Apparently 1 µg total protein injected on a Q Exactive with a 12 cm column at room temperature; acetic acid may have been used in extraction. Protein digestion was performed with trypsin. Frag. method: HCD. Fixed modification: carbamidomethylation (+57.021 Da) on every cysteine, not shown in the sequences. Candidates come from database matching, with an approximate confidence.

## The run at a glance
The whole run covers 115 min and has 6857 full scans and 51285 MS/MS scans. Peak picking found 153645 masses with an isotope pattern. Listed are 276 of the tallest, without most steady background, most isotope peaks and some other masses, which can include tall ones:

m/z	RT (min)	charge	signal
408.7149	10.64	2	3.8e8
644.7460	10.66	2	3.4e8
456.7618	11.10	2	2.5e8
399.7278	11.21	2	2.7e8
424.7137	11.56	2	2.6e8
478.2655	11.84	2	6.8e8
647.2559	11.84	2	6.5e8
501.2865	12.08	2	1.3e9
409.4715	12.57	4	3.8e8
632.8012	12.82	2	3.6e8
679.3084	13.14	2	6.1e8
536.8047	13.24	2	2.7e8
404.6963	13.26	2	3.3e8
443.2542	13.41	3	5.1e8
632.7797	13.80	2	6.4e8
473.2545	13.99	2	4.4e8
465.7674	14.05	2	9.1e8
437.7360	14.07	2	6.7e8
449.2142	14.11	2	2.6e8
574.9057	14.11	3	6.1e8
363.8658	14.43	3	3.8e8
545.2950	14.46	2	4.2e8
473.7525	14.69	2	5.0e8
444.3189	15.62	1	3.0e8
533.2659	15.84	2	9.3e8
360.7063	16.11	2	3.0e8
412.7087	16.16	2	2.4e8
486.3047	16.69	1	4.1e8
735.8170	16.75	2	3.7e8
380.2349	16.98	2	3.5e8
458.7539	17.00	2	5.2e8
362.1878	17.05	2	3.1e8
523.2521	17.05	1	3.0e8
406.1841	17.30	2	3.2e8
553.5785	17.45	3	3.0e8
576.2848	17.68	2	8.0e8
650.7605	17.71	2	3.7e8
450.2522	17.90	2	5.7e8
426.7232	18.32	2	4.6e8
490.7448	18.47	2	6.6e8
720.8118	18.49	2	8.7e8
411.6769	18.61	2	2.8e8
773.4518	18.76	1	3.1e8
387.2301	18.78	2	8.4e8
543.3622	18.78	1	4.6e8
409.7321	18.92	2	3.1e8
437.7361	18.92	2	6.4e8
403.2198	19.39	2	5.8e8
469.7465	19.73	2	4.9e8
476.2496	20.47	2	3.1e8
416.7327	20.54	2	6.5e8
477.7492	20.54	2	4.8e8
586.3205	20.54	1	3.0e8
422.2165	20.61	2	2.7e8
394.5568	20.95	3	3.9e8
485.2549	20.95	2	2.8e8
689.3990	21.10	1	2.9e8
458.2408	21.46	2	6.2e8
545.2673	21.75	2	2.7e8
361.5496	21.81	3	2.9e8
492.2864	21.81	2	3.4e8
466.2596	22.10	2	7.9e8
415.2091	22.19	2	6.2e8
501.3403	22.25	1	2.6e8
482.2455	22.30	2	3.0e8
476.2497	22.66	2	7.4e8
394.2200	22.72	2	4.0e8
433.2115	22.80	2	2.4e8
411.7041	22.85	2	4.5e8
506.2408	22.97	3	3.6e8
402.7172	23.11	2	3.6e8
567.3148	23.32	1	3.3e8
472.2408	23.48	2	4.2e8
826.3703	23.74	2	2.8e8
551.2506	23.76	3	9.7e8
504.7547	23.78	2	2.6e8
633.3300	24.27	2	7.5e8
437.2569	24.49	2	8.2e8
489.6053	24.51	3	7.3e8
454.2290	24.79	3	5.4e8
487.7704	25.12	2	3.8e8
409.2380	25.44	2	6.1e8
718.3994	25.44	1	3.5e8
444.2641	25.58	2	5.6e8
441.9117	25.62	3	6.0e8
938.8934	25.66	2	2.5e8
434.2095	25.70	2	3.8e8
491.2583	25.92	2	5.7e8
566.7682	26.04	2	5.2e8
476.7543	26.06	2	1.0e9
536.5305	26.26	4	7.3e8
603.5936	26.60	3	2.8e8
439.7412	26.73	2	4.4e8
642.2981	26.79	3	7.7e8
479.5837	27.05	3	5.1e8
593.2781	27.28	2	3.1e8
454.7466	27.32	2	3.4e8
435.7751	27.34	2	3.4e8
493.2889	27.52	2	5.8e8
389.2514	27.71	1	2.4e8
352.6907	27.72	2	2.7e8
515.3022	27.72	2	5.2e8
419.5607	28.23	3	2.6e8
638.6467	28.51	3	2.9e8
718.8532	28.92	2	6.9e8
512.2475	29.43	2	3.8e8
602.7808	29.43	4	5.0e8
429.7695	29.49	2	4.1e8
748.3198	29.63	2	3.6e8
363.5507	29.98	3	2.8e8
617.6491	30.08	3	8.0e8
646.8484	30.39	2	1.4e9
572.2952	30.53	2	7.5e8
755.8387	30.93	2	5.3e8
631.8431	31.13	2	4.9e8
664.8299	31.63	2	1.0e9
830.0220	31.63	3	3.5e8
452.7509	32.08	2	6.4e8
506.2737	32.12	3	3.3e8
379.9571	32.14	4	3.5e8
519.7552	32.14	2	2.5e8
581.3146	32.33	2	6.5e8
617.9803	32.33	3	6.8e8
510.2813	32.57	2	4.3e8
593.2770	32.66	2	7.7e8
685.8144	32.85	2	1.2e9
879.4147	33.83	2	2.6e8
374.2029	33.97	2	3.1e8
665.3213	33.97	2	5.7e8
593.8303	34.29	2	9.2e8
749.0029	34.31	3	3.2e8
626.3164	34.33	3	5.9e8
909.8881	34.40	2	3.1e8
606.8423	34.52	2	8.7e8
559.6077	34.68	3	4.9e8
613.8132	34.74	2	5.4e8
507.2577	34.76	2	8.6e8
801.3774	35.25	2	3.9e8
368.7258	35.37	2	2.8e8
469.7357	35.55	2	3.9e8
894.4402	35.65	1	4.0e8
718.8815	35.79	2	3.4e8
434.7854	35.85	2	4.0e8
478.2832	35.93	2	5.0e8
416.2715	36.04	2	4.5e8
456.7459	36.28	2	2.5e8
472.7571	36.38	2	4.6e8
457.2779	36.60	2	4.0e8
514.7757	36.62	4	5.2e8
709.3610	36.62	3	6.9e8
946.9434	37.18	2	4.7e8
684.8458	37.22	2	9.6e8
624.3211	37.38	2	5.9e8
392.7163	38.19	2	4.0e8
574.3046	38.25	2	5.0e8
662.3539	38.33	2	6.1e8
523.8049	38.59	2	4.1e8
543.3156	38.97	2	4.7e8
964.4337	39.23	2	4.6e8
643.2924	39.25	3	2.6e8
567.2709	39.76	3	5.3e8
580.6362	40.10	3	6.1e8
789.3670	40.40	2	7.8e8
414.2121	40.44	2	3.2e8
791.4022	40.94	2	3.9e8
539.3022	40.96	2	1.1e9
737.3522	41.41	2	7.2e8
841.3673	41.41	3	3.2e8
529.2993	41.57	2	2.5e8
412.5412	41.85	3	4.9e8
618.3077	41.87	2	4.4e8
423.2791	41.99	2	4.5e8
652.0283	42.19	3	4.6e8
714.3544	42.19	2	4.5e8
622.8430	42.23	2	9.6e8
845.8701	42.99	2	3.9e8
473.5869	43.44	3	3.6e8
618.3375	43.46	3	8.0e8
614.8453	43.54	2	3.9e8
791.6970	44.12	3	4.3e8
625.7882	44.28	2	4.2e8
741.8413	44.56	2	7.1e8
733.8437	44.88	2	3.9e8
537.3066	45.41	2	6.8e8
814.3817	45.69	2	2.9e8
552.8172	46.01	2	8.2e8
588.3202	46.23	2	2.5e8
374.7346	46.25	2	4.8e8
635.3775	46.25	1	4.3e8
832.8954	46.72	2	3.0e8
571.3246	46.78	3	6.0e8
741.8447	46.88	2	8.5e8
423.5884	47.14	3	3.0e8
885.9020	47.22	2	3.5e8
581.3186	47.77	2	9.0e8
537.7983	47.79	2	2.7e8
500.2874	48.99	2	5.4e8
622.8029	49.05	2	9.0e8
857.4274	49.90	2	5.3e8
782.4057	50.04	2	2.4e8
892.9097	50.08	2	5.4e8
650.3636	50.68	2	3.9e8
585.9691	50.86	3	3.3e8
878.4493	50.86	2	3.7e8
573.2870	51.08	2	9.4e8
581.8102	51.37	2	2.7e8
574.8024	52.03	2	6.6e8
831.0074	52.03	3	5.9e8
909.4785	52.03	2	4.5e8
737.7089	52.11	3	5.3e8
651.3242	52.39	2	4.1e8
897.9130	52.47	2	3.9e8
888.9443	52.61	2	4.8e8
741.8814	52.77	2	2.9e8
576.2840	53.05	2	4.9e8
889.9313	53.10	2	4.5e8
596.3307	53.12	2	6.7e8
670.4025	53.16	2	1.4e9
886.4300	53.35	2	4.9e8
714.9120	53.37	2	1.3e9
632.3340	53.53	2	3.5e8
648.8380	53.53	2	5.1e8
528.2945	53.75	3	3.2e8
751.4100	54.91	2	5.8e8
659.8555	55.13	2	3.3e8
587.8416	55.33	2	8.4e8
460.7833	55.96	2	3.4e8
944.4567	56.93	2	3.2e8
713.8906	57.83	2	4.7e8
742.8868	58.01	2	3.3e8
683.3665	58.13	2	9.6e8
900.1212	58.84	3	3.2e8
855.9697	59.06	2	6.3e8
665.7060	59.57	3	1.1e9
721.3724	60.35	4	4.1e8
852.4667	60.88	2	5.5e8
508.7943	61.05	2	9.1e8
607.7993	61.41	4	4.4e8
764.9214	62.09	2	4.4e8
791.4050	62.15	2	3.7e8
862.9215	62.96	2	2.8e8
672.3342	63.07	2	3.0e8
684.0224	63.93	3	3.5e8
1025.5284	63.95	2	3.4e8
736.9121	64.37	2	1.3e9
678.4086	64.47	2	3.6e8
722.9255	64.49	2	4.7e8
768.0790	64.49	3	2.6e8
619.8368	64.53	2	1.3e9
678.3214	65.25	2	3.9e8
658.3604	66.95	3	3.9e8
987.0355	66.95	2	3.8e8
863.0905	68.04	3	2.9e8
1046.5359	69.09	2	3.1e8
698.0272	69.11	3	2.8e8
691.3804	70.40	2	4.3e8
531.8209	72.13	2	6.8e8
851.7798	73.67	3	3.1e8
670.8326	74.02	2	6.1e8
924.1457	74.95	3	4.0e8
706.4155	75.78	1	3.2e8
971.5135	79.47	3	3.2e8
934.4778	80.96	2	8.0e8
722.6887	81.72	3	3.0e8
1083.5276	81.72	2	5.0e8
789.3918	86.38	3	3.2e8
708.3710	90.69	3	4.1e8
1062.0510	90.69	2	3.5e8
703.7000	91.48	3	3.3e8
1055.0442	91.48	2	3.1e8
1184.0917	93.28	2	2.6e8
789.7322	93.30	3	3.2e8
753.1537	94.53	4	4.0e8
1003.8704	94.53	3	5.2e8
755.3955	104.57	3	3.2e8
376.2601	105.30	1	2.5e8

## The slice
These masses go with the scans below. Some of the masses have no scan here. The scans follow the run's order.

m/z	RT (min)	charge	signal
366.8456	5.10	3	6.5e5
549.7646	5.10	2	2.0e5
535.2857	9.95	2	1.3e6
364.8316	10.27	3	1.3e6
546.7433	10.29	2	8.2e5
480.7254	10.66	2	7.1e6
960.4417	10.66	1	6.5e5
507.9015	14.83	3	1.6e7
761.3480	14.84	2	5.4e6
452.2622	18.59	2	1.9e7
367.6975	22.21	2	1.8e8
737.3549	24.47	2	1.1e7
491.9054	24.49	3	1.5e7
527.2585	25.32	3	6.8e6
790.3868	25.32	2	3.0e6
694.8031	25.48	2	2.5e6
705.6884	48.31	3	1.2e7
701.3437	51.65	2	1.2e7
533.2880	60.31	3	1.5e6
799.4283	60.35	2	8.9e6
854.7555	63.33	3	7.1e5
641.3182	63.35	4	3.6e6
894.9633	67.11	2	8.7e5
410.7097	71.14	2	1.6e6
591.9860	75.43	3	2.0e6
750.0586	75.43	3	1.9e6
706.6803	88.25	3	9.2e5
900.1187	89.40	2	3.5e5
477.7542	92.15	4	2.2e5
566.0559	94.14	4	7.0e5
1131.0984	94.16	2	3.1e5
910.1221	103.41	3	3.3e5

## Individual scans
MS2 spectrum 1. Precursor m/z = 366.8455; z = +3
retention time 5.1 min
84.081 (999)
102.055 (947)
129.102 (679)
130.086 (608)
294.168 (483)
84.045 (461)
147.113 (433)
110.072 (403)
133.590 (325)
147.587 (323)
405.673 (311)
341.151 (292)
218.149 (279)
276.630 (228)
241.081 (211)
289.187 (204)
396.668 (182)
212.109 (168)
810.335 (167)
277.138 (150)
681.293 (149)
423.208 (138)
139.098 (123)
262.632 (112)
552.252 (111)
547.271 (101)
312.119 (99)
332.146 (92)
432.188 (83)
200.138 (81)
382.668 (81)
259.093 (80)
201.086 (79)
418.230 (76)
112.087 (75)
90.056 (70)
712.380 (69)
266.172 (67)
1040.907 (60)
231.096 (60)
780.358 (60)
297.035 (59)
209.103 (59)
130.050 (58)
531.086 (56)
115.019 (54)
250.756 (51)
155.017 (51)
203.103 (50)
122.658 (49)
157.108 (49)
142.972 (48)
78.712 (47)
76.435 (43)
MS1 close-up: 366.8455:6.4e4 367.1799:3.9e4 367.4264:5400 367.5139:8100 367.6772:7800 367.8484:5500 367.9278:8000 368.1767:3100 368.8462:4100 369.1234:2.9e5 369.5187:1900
Assigned peaks: 147.113: y1; 218.149: y2; 289.187: y3; 418.230: y4; 547.271: y5; 294.168: b2; 147.587: b2^2; 423.208: b3; 212.109: b3^2; 552.252: b4; 276.630: b4^2; 681.293: b5; 341.151: b5^2; 810.335: b6; 405.673: b6^2; 129.102: y1-H2O; 130.086: y1-NH3; 200.138: y2-H2O; 277.138: b2-NH3; 203.103: b3-H2O^2; 332.146: b5-H2O^2; 396.668: b6-H2O^2; 432.188: b7-H2O^2; 266.172: a2; 201.086: EA internal; 231.096: EE-CO internal; 241.081: EE-H2O internal; 259.093: EE internal; 84.045: imm(E-H2O); 84.081: imm(K-NH3); 102.055: imm(E); 110.072: imm(H); 112.087: imm(R-NH3)
Leading candidate: RHEEEEAAK
Assignment confidence: high, 99%

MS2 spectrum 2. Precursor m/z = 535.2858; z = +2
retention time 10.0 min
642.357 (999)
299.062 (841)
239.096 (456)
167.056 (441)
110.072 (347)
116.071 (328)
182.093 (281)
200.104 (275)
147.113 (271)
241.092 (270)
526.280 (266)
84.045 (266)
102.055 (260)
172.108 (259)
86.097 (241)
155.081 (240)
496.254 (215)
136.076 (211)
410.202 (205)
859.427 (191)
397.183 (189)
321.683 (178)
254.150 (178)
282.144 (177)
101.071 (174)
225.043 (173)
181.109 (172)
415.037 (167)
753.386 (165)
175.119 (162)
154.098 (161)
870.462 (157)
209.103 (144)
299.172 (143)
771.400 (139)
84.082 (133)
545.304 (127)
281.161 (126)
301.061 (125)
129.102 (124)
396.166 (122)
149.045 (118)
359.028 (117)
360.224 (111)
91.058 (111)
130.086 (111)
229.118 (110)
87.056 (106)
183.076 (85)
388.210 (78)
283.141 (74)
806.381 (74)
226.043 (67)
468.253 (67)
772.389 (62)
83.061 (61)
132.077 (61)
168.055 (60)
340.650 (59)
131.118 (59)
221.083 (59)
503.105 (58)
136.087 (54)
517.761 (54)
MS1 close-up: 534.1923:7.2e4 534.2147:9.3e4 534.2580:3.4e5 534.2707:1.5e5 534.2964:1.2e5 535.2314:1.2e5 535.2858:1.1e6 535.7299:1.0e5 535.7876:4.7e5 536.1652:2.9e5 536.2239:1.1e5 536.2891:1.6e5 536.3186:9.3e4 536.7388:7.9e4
Assigned peaks: 147.113: y1; 360.224: y3; 545.304: y5; 642.357: y6; 321.683: y6^2; 771.400: y7; 870.462: y8; 200.104: b2; 299.172: b3; 129.102: y1-H2O; 130.086: y1-NH3; 753.386: y7-H2O; 182.093: b2-H2O; 183.076: b2-NH3; 281.161: b3-H2O; 282.144: b3-NH3; 410.202: b4-H2O; 806.381: b8-H2O; 101.071: a1; 172.108: a2; 526.280: prec-H2O^2; 283.141: PGQ internal; 397.183: PGQN internal; 496.254: PGQNV internal; 84.045: imm(E-H2O); 84.082: imm(K-NH3); 87.056: imm(N); 102.055: imm(E)
Leading candidate: QAVEPGQNVK
Assignment confidence: high, 99%

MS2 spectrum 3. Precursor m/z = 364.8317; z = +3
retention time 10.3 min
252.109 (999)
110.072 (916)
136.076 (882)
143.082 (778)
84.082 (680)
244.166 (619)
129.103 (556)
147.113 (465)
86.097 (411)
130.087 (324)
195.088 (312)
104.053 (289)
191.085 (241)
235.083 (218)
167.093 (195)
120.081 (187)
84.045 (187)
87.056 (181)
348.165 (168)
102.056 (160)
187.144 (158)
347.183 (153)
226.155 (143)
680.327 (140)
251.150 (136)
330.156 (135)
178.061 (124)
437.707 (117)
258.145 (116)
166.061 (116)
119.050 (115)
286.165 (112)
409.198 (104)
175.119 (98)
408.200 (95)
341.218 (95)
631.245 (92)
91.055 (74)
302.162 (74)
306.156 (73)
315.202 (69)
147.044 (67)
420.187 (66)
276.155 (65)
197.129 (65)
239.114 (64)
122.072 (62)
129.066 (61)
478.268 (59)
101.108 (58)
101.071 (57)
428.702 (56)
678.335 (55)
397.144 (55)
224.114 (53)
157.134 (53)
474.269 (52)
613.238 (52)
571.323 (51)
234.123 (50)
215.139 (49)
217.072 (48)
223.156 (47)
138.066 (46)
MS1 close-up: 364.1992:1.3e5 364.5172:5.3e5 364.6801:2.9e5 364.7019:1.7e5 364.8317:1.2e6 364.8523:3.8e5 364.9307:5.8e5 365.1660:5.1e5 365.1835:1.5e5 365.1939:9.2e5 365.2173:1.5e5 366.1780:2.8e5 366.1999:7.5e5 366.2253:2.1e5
Assigned peaks: 147.113: y1; 244.166: y2; 315.202: y3; 478.268: y4; 680.327: y6; 409.198: y7^2; 437.707: y8^2; 129.103: y1-H2O; 130.087: y1-NH3; 226.155: y2-H2O; 428.702: y8-H2O^2; 191.085: a2; 84.082: imm(K-NH3); 101.108: imm(K); 104.053: imm(M); 110.072: imm(H); 136.076: imm(Y)
Leading candidate: SMGHSDYAPK
Assignment confidence: high, 99%

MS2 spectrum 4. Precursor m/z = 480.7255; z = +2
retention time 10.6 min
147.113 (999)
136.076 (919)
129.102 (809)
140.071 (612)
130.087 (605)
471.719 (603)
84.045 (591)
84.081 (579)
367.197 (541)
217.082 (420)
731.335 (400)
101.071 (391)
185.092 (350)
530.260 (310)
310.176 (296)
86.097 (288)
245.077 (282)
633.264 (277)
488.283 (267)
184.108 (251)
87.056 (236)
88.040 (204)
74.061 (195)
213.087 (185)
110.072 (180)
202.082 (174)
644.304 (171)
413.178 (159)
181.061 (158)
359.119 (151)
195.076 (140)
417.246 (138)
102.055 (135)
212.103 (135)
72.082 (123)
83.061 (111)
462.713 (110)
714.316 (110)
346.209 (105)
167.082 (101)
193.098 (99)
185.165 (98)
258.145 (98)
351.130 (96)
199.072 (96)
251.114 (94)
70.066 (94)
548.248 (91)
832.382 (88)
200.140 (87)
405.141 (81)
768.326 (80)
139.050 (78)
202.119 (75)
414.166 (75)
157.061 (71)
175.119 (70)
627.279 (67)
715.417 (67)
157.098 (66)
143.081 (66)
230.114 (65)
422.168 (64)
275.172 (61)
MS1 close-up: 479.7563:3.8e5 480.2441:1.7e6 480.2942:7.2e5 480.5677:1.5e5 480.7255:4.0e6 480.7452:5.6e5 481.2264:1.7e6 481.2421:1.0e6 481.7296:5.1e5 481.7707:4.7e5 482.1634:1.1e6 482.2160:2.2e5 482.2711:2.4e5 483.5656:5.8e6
Assigned peaks: 147.113: y1; 310.176: y2; 367.197: y3; 530.260: y4; 644.304: y5; 731.335: y6; 832.382: y7; 230.114: b2; 129.102: y1-H2O; 130.087: y1-NH3; 627.279: y5-NH3; 714.316: y6-NH3; 212.103: b2-H2O; 213.087: b2-NH3; 413.178: b4-H2O; 414.166: b4-NH3; 633.264: b6-H2O; 101.071: a1; 202.119: a2; 471.719: prec-H2O^2; 202.082: SN internal; 422.168: SNYG internal; 74.061: imm(T); 84.045: imm(Q-NH3); 84.081: imm(K-NH3); 87.056: imm(N); 136.076: imm(Y)
Leading candidate: QTSNYGYK
Assignment confidence: high, 99%

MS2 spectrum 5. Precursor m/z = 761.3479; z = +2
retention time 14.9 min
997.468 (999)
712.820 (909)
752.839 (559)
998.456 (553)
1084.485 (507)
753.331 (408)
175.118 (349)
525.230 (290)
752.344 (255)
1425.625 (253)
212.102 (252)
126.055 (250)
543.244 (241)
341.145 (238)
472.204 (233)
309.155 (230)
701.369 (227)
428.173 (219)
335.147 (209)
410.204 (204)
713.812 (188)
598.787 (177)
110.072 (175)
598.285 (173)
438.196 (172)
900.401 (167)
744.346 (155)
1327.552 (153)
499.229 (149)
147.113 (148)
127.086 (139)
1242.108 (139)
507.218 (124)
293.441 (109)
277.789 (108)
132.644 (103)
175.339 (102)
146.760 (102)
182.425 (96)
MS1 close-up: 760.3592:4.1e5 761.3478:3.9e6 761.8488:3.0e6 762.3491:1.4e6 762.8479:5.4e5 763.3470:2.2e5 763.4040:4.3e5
Assigned peaks: 175.118: y1; 335.147: y2; 472.204: y3; 543.244: y4; 900.401: y8; 997.468: y9; 499.229: y9^2; 1084.485: y10; 712.820: y13^2; 309.155: b3; 438.196: b4; 525.230: b5; 507.218: b5-H2O; 410.204: a4; 752.344: prec-H2O^2; 752.839: prec-NH3^2; 212.102: PN internal; 341.145: PNE internal; 428.173: PNES internal; 110.072: imm(H)
Leading candidate: PPNESPSNGVAHCR
Assignment confidence: high, 99%

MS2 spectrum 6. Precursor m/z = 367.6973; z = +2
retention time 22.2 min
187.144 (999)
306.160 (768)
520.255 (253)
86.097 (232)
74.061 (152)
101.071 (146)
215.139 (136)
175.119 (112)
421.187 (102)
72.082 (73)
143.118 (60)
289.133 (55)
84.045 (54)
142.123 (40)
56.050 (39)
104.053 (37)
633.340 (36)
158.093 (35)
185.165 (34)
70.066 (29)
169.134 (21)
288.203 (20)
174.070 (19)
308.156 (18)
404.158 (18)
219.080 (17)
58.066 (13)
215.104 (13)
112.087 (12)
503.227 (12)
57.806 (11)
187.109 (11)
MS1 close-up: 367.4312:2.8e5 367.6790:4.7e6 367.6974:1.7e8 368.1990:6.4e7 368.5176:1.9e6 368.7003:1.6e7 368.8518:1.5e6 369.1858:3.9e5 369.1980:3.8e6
Assigned peaks: none made
Leading candidate: no confident match

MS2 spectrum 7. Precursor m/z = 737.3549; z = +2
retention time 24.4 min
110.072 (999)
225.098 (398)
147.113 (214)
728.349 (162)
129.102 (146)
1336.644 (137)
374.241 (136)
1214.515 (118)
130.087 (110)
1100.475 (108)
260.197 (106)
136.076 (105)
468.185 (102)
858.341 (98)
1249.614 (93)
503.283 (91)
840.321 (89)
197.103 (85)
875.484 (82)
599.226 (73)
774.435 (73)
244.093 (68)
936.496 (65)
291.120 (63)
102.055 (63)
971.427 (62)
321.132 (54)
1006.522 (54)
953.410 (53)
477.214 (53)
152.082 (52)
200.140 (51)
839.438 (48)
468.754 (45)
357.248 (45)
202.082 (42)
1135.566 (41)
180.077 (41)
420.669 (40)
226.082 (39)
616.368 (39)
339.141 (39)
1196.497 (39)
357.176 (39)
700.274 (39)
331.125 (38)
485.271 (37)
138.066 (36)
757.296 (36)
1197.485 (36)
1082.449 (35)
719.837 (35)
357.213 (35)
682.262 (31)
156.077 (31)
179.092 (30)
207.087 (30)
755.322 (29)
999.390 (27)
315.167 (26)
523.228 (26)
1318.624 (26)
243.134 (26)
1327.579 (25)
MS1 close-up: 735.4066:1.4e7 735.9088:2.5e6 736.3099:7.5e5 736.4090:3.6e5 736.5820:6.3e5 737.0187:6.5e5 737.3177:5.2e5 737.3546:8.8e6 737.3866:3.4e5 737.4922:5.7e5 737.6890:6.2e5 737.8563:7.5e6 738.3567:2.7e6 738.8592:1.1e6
Assigned peaks: 147.113: y1; 260.197: y2; 374.241: y3; 503.283: y4; 616.368: y5; 774.435: y7; 875.484: y8; 1006.522: y9; 1135.566: y10; 1249.614: y11; 1336.644: y12; 225.098: b2; 339.141: b3; 468.185: b4; 599.226: b5; 700.274: b6; 757.296: b7; 858.341: b8; 971.427: b9; 1100.475: b10; 1214.515: b11; 129.102: y1-H2O; 130.087: y1-NH3; 357.213: y3-NH3; 485.271: y4-H2O; 1318.624: y12-H2O; 207.087: b2-H2O; 321.132: b3-H2O; 682.262: b6-H2O; 420.669: b8-H2O^2; 953.410: b9-H2O; 477.214: b9-H2O^2; 1082.449: b10-H2O; 1196.497: b11-H2O; 1197.485: b11-NH3; 197.103: a2; 728.349: prec-H2O^2; 202.082: SN internal; 226.082: NE-H2O internal; 243.134: IE internal; 244.093: NE internal; 331.125: SNE internal; 357.176: IEN internal; 102.055: imm(E); 110.072: imm(H)
Leading candidate: HSNEMTGTIENIK
Assignment confidence: high, 99%

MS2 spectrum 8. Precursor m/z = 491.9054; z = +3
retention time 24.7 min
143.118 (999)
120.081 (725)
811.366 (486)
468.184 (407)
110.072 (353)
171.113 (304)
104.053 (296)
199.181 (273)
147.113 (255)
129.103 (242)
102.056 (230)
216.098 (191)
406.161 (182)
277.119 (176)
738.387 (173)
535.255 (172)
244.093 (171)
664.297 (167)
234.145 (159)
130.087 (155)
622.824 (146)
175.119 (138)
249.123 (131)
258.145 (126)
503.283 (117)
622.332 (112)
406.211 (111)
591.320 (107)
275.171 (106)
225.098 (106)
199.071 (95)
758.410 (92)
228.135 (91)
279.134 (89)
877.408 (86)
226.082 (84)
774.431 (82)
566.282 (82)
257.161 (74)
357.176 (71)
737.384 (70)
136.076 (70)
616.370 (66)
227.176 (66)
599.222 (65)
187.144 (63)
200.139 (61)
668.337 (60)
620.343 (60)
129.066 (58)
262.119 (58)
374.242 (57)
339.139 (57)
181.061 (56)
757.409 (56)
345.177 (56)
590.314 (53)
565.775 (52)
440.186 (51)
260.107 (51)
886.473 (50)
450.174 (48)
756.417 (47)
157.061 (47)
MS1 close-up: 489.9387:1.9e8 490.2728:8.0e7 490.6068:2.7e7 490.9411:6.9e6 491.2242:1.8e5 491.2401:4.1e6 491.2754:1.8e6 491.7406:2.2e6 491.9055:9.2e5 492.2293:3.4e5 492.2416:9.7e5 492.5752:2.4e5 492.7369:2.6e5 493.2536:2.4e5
Same neutral mass as scan 7, in a different charge state and at about the same time. Shared peaks include scan 7's b3, b4, b5, y1, y3, y4, y5 and y7.
Assigned peaks: 147.113: y1; 374.242: y3; 503.283: y4; 616.370: y5; 774.431: y7; 225.098: b2; 339.139: b3; 468.184: b4; 599.222: b5; 664.297: b12^2; 129.103: y1-H2O; 130.087: y1-NH3; 756.417: y7-H2O; 757.409: y7-NH3; 450.174: b4-H2O; 226.082: b4-NH3^2; 440.186: a4; 357.176: IEN internal; 102.056: imm(E); 104.053: imm(M); 110.072: imm(H)
Leading candidate: HSNEMTGTIENIK
Assignment confidence: high, 99%

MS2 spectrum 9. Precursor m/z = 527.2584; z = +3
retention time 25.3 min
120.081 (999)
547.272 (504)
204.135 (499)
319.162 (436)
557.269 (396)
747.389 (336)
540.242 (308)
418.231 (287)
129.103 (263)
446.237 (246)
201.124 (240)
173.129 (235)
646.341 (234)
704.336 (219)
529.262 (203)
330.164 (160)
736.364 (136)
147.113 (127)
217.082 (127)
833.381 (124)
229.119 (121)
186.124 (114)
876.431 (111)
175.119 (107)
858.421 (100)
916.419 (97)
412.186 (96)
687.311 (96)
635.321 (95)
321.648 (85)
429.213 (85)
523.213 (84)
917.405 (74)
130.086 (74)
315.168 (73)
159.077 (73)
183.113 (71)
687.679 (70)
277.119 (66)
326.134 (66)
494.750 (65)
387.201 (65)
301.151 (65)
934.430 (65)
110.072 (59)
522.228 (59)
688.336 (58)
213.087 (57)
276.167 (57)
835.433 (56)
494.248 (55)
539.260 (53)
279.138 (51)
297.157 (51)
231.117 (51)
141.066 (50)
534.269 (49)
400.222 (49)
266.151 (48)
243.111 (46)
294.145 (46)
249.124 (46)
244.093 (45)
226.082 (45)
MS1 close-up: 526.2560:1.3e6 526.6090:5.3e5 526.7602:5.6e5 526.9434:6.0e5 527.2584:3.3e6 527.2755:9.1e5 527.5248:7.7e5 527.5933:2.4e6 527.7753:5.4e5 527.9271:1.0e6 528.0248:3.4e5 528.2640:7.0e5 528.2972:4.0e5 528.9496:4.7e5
Assigned peaks: 147.113: y1; 204.135: y2; 319.162: y3; 418.231: y4; 547.272: y5; 646.341: y6; 747.389: y7; 876.431: y8; 186.124: b2; 315.168: b3; 429.213: b4; 557.269: b5; 279.138: b5^2; 704.336: b6; 833.381: b7; 934.430: b8; 129.103: y1-H2O; 130.086: y1-NH3; 301.151: y3-H2O; 400.222: y4-H2O; 529.262: y5-H2O; 858.421: y8-H2O; 297.157: b3-H2O; 412.186: b4-NH3; 539.260: b5-H2O; 540.242: b5-NH3; 687.311: b6-NH3; 916.419: b8-H2O; 917.405: b8-NH3; 173.129: TV-CO internal; 183.113: TV-H2O internal; 201.124: TV internal; 226.082: EN-H2O internal; 229.119: VE internal; 243.111: NQ internal; 244.093: EN internal; 249.124: FE-CO internal; 277.119: FE internal; 330.164: ETV internal; 120.081: imm(F)
Leading candidate: KGENQFETVEVDGK
Assignment confidence: high, 99%

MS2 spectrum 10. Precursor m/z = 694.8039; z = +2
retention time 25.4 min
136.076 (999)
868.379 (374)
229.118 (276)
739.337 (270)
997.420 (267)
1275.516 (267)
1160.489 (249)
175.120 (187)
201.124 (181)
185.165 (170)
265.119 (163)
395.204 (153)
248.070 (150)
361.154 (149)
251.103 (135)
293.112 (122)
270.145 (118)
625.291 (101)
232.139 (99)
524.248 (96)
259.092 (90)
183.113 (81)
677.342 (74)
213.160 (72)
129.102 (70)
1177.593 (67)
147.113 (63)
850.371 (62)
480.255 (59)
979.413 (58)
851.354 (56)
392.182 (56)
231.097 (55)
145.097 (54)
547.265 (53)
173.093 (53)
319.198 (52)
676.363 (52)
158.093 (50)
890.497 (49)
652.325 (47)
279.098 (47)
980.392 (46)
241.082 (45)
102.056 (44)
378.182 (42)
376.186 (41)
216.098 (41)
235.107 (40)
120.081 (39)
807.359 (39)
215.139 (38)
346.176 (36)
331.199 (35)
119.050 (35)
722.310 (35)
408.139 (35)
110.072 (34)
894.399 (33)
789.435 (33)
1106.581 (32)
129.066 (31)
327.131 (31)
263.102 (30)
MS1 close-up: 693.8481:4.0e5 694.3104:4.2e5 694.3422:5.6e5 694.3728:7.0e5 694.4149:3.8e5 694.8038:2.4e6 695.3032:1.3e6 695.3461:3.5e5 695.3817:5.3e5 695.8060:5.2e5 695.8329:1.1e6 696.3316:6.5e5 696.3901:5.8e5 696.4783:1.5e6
Assigned peaks: 175.120: y1; 232.139: y2; 395.204: y3; 524.248: y4; 625.291: y5; 739.337: y6; 868.379: y7; 997.420: y8; 1160.489: y9; 1275.516: y10; 229.118: b2; 392.182: b3; 158.093: y1-NH3; 378.182: y3-NH3; 722.310: y6-NH3; 850.371: y7-H2O; 851.354: y7-NH3; 979.413: y8-H2O; 980.392: y8-NH3; 201.124: a2; 216.098: NT internal; 231.097: TE internal; 241.082: EE-H2O internal; 251.103: DY-CO internal; 259.092: EE internal; 265.119: YE-CO internal; 279.098: DY internal; 293.112: YE internal; 408.139: DYE internal; 102.056: imm(E); 136.076: imm(Y)
Leading candidate: IDYEENTEYGR
Assignment confidence: high, 99%

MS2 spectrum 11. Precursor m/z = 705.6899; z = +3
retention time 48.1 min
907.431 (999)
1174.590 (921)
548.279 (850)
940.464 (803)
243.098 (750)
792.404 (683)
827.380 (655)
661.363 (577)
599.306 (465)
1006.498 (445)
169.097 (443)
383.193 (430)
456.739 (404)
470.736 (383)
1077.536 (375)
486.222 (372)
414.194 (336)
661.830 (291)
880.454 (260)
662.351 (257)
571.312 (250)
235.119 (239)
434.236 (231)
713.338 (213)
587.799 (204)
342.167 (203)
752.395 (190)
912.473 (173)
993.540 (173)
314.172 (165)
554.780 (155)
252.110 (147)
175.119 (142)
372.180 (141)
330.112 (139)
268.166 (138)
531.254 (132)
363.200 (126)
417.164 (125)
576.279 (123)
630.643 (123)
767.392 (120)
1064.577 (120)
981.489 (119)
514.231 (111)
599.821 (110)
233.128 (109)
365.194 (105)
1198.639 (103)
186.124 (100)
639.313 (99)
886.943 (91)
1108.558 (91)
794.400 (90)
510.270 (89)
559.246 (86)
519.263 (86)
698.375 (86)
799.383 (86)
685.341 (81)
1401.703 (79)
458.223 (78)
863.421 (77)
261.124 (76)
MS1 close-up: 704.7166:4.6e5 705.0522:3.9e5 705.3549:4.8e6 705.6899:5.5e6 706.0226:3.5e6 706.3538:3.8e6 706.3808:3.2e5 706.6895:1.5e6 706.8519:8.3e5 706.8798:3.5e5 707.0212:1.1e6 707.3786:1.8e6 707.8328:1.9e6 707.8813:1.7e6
Assigned peaks: 175.119: y1; 1077.536: y10; 1174.590: y11; 587.799: y11^2; 827.380: b8; 414.194: b8^2; 940.464: b9; 470.736: b9^2; 519.263: b10^2; 799.383: a8; 912.473: a9; 268.166: GLP internal; 383.193: DGLP internal
Leading candidate: NGRGRNDGLPTLASADNETR as its M+1 isotope
Assignment confidence: very low, 25%

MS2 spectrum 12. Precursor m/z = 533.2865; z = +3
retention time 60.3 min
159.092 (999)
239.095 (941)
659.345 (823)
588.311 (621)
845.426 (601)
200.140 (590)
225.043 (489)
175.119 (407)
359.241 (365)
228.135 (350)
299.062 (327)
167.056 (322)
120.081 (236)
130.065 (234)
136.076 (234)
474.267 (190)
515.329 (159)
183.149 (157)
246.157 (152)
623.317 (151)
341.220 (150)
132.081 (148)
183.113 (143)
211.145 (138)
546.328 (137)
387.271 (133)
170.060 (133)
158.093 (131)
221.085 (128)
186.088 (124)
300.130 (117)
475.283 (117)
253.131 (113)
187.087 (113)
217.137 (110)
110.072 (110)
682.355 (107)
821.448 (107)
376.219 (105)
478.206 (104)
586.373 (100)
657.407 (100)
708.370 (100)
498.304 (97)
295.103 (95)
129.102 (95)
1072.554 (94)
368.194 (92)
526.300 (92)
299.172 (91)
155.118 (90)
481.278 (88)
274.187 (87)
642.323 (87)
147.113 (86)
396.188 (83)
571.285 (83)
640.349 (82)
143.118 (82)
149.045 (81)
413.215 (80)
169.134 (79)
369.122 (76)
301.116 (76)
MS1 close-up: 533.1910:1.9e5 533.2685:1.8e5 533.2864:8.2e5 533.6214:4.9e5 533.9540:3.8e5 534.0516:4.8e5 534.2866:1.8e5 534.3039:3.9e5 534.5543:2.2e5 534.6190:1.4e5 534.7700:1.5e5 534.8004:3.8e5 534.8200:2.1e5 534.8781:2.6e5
Assigned peaks: 175.119: y1; 246.157: y2; 359.241: y3; 474.267: y4; 588.311: y5; 659.345: y6; 845.426: y7; 1072.554: y10; 228.135: b2; 341.220: b3; 526.300: b5; 640.349: b7; 158.093: y1-NH3; 571.285: y5-NH3; 642.323: y6-NH3; 623.317: b7-NH3; 200.140: a2; 498.304: a5; 186.088: NA internal; 299.172: INA internal; 300.130: NAGG internal; 301.116: AND internal; 159.092: imm(W)
Leading candidate: NLINAGGIWANDIAR
Assignment confidence: high, 99%

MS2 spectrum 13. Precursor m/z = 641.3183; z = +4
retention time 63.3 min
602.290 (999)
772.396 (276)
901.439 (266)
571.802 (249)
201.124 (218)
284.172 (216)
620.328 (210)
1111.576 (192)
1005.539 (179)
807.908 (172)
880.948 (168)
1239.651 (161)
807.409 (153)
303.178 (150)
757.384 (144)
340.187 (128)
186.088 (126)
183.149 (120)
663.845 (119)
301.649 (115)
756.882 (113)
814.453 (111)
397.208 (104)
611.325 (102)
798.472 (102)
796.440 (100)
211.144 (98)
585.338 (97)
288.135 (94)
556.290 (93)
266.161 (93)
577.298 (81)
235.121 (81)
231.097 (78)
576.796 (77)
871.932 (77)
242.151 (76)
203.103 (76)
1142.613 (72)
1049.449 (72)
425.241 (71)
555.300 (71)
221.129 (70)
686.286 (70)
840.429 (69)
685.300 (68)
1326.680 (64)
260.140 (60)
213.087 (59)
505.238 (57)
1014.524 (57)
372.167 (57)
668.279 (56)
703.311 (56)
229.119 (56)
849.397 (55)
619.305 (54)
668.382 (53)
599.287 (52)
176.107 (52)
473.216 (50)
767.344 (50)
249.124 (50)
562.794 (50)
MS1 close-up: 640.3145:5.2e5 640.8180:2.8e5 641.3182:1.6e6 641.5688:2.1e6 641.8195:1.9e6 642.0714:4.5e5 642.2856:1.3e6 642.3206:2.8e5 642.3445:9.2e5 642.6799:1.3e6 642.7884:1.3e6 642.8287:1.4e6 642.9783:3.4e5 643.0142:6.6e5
Assigned peaks: 284.172: y2; 585.338: y5; 1005.539: y9; 571.802: y10^2; 1239.651: y11; 620.328: y11^2; 1326.680: y12; 663.845: y12^2; 756.882: y13^2; 807.409: y14^2; 880.948: y15^2; 186.088: b2; 372.167: b3; 473.216: b4; 703.311: b6; 266.161: y2-H2O; 562.794: y10-H2O^2; 611.325: y11-H2O^2; 871.932: y15-H2O^2; 685.300: b6-H2O; 686.286: b6-NH3; 757.384: y13^2 13C; 807.908: y14^2 13C
Leading candidate: ANWTETVFTWSPHGSYLSTIHK
Assignment confidence: high, 99%

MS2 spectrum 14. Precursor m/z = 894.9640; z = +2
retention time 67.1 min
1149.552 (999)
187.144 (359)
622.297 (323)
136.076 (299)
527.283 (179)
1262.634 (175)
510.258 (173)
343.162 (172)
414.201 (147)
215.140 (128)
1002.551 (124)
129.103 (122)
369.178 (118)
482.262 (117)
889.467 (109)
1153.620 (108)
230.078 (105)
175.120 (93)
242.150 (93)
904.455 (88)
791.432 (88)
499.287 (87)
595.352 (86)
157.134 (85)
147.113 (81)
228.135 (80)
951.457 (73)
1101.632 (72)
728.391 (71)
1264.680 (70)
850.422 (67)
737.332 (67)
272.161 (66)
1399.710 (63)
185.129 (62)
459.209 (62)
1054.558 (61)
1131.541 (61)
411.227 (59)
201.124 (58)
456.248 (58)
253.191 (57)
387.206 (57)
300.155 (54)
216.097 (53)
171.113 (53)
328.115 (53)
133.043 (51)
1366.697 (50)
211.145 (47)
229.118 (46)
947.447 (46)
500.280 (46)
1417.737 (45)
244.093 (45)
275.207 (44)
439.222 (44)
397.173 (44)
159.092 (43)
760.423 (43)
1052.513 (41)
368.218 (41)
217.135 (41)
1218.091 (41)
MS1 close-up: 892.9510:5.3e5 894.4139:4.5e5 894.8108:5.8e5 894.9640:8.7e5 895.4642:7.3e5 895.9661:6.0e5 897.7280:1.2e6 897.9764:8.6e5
Assigned peaks: 175.120: y1; 622.297: y5; 737.332: y6; 951.457: y8; 1052.513: y9; 1149.552: y10; 1262.634: y11; 185.129: b2; 300.155: b3; 414.201: b4; 527.283: b5; 1131.541: y10-H2O; 397.173: b4-NH3; 510.258: b5-NH3; 157.134: a2; 272.161: a3; 499.287: a5; 187.144: TI-CO internal; 201.124: LD-CO internal; 211.145: LP internal; 215.140: TI internal; 216.097: NE-CO internal; 228.135: NL internal; 229.118: LD internal; 230.078: DN internal; 244.093: NE internal; 343.162: LDN internal; 456.248: LDNL internal
Leading candidate: ALDNLLPTTIDGFNER
Assignment confidence: high, 99%

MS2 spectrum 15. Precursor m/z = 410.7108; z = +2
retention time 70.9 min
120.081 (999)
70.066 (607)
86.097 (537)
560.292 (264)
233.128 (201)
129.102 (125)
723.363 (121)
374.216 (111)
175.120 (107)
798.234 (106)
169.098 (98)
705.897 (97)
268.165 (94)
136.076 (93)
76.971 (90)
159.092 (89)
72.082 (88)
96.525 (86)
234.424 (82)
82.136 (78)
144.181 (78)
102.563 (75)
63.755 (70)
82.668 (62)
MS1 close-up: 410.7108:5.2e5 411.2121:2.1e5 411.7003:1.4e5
Assigned peaks: none made
Leading candidate: no reliable match

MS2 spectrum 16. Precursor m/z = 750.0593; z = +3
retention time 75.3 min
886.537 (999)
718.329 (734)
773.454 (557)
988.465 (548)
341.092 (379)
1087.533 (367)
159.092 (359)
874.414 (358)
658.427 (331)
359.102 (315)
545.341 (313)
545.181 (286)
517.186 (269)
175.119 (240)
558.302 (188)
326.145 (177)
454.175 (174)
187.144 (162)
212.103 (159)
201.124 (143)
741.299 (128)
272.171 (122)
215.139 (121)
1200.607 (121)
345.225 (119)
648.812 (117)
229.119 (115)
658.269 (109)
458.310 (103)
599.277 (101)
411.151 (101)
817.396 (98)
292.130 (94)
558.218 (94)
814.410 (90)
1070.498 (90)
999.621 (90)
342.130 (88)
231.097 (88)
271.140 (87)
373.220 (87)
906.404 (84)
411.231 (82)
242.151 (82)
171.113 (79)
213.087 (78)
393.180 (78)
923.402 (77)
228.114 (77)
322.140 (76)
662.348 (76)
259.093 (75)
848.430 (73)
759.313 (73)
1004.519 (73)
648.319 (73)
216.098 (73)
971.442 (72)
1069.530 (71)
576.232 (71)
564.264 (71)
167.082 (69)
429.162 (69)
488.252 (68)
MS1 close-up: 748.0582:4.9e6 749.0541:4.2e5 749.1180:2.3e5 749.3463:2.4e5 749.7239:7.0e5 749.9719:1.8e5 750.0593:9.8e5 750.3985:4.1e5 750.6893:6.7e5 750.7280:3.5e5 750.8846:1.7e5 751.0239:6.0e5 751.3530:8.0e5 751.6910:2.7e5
Assigned peaks: 175.119: y1; 345.225: y3; 458.310: y4; 545.341: y5; 658.427: y6; 773.454: y7; 886.537: y8; 999.621: y9; 259.093: b2; 923.402: b8; 342.130: b3-H2O; 429.162: b4-H2O; 576.232: b5-H2O; 231.097: a2; 326.145: PNN internal
Leading candidate: EETSFVETPNNILDLSIAVR as its M+1 isotope
Assignment confidence: high, 98%

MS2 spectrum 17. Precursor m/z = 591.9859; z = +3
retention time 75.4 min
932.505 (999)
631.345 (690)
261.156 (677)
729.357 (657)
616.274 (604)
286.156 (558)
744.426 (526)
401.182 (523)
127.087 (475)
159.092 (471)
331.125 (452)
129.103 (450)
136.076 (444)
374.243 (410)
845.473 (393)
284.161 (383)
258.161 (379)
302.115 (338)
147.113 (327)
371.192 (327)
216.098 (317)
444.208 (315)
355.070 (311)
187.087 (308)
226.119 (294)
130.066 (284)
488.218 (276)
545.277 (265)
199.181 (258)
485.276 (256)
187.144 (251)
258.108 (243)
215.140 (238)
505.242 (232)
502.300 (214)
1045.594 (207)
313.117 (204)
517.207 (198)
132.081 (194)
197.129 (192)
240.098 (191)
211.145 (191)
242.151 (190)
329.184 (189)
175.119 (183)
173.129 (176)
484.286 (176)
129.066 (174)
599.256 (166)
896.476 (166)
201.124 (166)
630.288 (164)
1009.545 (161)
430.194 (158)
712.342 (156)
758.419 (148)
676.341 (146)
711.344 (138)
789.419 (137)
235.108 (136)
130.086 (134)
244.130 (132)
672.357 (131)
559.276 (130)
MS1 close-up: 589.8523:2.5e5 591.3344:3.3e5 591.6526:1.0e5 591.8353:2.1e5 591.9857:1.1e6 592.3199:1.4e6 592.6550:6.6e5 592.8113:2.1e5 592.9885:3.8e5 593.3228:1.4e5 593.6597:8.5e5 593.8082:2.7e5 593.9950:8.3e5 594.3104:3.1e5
Assigned peaks: 147.113: y1; 261.156: y2; 374.243: y3; 502.300: y4; 631.345: y5; 744.426: y6; 845.473: y7; 932.505: y8; 1045.594: y9; 286.156: b2; 401.182: b3; 488.218: b4; 616.274: b5; 729.357: b6; 129.103: y1-H2O; 130.086: y1-NH3; 244.130: y2-NH3; 484.286: y4-H2O; 485.276: y4-NH3; 711.344: b6-H2O; 258.161: a2; 173.129: LS-CO internal; 187.144: TL-CO internal; 197.129: TL-H2O internal; 201.124: LS internal; 215.140: TL internal; 216.098: SQ internal; 240.098: EQ-H2O internal; 242.151: QI internal; 258.108: EQ internal; 302.115: WD internal; 313.117: DSQ-H2O internal; 329.184: SQI internal; 331.125: DSQ internal; 371.192: LEQ internal; 444.208: DSQI internal; 517.207: WDSQ internal; 159.092: imm(W)
Leading candidate: VWDSQILSTLEQINK
Assignment confidence: high, 99%

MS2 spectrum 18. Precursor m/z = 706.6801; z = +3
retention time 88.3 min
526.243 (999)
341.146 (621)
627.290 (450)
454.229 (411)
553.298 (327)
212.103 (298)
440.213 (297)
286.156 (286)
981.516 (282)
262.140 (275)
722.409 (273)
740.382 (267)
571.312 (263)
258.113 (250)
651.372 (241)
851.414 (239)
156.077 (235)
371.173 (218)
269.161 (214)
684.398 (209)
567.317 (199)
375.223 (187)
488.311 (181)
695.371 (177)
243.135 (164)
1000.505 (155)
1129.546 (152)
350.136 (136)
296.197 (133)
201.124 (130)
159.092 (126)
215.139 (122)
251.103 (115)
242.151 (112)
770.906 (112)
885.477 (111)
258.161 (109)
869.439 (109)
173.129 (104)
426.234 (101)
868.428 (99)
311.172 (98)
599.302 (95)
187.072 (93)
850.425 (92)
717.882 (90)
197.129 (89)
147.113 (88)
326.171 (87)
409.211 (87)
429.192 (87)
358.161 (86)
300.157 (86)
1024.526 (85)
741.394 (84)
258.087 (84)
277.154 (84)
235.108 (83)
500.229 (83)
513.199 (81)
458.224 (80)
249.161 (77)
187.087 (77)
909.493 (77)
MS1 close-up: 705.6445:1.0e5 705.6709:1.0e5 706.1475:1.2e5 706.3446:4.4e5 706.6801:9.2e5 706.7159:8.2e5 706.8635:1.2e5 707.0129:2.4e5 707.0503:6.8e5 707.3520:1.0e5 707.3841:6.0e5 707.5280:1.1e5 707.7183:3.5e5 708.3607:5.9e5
Assigned peaks: 147.113: y1; 262.140: y2; 375.223: y3; 488.311: y4; 651.372: y5; 722.409: y6; 885.477: y7; 1000.505: y8; 1129.546: y9; 286.156: b2; 500.229: b4-H2O; 599.302: b5-H2O; 258.161: a2; 350.136: DYA internal; 358.161: VEE internal; 513.199: DYAY internal; 159.092: imm(W)
Leading candidate: VWMTVEELEDYAYLIDK as its M+1 isotope
Assignment confidence: high, 99%

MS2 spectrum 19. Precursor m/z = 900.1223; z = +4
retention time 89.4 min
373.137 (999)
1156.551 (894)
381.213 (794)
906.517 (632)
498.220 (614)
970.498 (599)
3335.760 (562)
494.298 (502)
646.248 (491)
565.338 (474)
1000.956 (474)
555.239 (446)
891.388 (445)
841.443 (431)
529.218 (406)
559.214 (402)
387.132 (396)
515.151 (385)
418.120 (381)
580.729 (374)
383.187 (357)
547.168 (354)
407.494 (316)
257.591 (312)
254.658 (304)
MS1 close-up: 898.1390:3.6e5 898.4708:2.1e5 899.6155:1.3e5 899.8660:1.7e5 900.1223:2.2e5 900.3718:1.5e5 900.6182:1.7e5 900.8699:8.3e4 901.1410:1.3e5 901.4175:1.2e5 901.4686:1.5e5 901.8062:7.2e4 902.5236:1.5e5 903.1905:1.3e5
Assigned peaks: 381.213: y3; 494.298: y4; 565.338: y5; 841.443: y7; 970.498: y8; 1156.551: y10; 373.137: b3; 559.214: b4; 646.248: b5; 387.132: PCE internal; 418.120: CPC internal; 498.220: PGLDD internal; 547.168: CPCE internal
Leading candidate: DQEWSLMCPCECPGLDDCWGEEFEALYAK as its M+2 isotope
Assignment confidence: fairly high, 90%

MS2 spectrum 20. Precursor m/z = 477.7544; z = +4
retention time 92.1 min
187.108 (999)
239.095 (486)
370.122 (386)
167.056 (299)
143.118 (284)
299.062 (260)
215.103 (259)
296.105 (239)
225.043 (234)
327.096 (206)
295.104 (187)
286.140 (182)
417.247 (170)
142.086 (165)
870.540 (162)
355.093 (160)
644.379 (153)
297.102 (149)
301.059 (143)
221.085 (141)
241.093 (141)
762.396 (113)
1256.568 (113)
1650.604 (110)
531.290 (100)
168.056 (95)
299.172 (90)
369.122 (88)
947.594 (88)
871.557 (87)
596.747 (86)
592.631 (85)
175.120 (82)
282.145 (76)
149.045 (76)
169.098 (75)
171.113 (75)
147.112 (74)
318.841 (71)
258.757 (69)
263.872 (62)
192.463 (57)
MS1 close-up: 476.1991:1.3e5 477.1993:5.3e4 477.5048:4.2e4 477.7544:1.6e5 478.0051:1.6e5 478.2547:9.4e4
Assigned peaks: none made
Leading candidate: no peptide assigned

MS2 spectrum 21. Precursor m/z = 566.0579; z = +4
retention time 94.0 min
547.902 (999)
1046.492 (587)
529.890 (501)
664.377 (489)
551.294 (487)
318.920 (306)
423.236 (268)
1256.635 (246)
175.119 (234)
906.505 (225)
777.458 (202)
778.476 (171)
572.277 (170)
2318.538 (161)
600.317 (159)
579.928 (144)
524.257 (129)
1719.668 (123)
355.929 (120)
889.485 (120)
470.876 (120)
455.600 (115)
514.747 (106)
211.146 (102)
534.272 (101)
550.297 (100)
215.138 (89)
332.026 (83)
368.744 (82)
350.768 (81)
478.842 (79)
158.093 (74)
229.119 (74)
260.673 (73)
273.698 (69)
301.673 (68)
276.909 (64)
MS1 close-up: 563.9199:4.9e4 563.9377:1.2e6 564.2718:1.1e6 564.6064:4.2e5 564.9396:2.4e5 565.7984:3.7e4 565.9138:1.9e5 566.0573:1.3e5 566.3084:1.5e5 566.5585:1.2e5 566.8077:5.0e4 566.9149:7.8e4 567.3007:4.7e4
Assigned peaks: 175.119: y1; 423.236: y3; 551.294: y4; 664.377: y5; 777.458: y6; 906.505: y7; 600.317: b5; 1046.492: b9; 572.277: b10^2; 1256.635: b11; 158.093: y1-NH3; 534.272: y4-NH3; 889.485: y7-NH3; 514.747: b9-H2O^2; 211.146: PL internal; 215.138: TL internal; 229.119: VE internal
Leading candidate: TTLFHPDYAPLVELLQTFR
Assignment confidence: high, 99%

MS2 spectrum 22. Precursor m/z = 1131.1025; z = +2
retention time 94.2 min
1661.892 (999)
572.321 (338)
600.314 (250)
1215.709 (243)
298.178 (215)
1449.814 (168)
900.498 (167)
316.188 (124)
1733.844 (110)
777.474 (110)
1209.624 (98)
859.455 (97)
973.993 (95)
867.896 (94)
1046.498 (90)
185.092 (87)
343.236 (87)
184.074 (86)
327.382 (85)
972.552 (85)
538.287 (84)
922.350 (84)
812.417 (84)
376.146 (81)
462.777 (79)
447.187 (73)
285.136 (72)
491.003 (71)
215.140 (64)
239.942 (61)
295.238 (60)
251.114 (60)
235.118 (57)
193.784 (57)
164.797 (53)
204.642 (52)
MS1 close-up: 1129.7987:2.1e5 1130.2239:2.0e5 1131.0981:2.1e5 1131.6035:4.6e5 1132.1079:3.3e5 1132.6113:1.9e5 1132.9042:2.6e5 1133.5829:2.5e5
Assigned peaks: 1215.709: y10; 1449.814: y12; 1661.892: y14; 316.188: b3; 600.314: b5; 1046.498: b9; 185.092: b2-H2O; 298.178: b3-H2O; 572.321: a5; 215.140: TL internal; 235.118: HP internal; 285.136: FH internal; 447.187: PDYA internal
Leading candidate: TTLFHPDYAPLVELLQTFR
Assignment confidence: fairly high, 90%

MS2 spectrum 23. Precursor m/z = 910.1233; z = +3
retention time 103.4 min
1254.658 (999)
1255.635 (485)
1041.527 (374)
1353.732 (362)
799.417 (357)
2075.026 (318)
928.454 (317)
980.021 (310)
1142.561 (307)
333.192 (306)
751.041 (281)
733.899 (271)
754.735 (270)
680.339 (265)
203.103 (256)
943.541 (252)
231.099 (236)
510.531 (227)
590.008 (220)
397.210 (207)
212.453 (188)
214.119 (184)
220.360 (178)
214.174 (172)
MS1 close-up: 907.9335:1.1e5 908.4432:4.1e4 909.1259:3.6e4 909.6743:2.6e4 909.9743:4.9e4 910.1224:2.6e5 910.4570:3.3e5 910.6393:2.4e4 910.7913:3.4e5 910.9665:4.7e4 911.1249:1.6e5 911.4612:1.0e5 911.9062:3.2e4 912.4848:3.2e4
Assigned peaks: 333.192: y2; 799.417: y6; 928.454: y7; 1041.527: y8; 1254.658: y10; 1353.732: y11; 733.899: y12^2; 397.210: b4-H2O; 203.103: TE-CO internal; 214.119: VN internal; 231.099: TE internal
Leading candidate: ALTEQNDDLDFLVNVLEHSIEWK
Assignment confidence: fairly high, 90%

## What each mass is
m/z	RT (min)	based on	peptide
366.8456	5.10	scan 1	RHEEEEAAK
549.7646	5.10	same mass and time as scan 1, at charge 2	RHEEEEAAK
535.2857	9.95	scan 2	QAVEPGQNVK
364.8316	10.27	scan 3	SMGHSDYAPK
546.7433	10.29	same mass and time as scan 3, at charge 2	SMGHSDYAPK
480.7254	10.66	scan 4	QTSNYGYK
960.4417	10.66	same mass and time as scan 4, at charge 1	QTSNYGYK
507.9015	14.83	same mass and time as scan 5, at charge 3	PPNESPSNGVAHCR
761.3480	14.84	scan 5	PPNESPSNGVAHCR
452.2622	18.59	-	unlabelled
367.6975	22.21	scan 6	unlabelled
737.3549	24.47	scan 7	HSNEMTGTIENIK
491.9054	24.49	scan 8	HSNEMTGTIENIK
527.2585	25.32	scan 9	KGENQFETVEVDGK
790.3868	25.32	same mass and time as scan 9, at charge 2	KGENQFETVEVDGK
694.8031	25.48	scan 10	IDYEENTEYGR
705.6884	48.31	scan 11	NGRGRNDGLPTLASADNETR as its M+1 isotope (only a guess)
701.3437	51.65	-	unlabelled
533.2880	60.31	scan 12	NLINAGGIWANDIAR
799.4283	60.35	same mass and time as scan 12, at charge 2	NLINAGGIWANDIAR
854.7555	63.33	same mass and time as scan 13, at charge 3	ANWTETVFTWSPHGSYLSTIHK
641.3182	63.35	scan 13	ANWTETVFTWSPHGSYLSTIHK
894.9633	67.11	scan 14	ALDNLLPTTIDGFNER
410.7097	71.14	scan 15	unlabelled
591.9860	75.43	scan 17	VWDSQILSTLEQINK
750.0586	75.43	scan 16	EETSFVETPNNILDLSIAVR as its M+1 isotope
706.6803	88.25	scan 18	VWMTVEELEDYAYLIDK as its M+1 isotope
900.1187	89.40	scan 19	DQEWSLMCPCECPGLDDCWGEEFEALYAK as its M+2 isotope
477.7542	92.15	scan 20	unlabelled
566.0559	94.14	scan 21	TTLFHPDYAPLVELLQTFR
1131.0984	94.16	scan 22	TTLFHPDYAPLVELLQTFR
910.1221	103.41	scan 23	ALTEQNDDLDFLVNVLEHSIEWK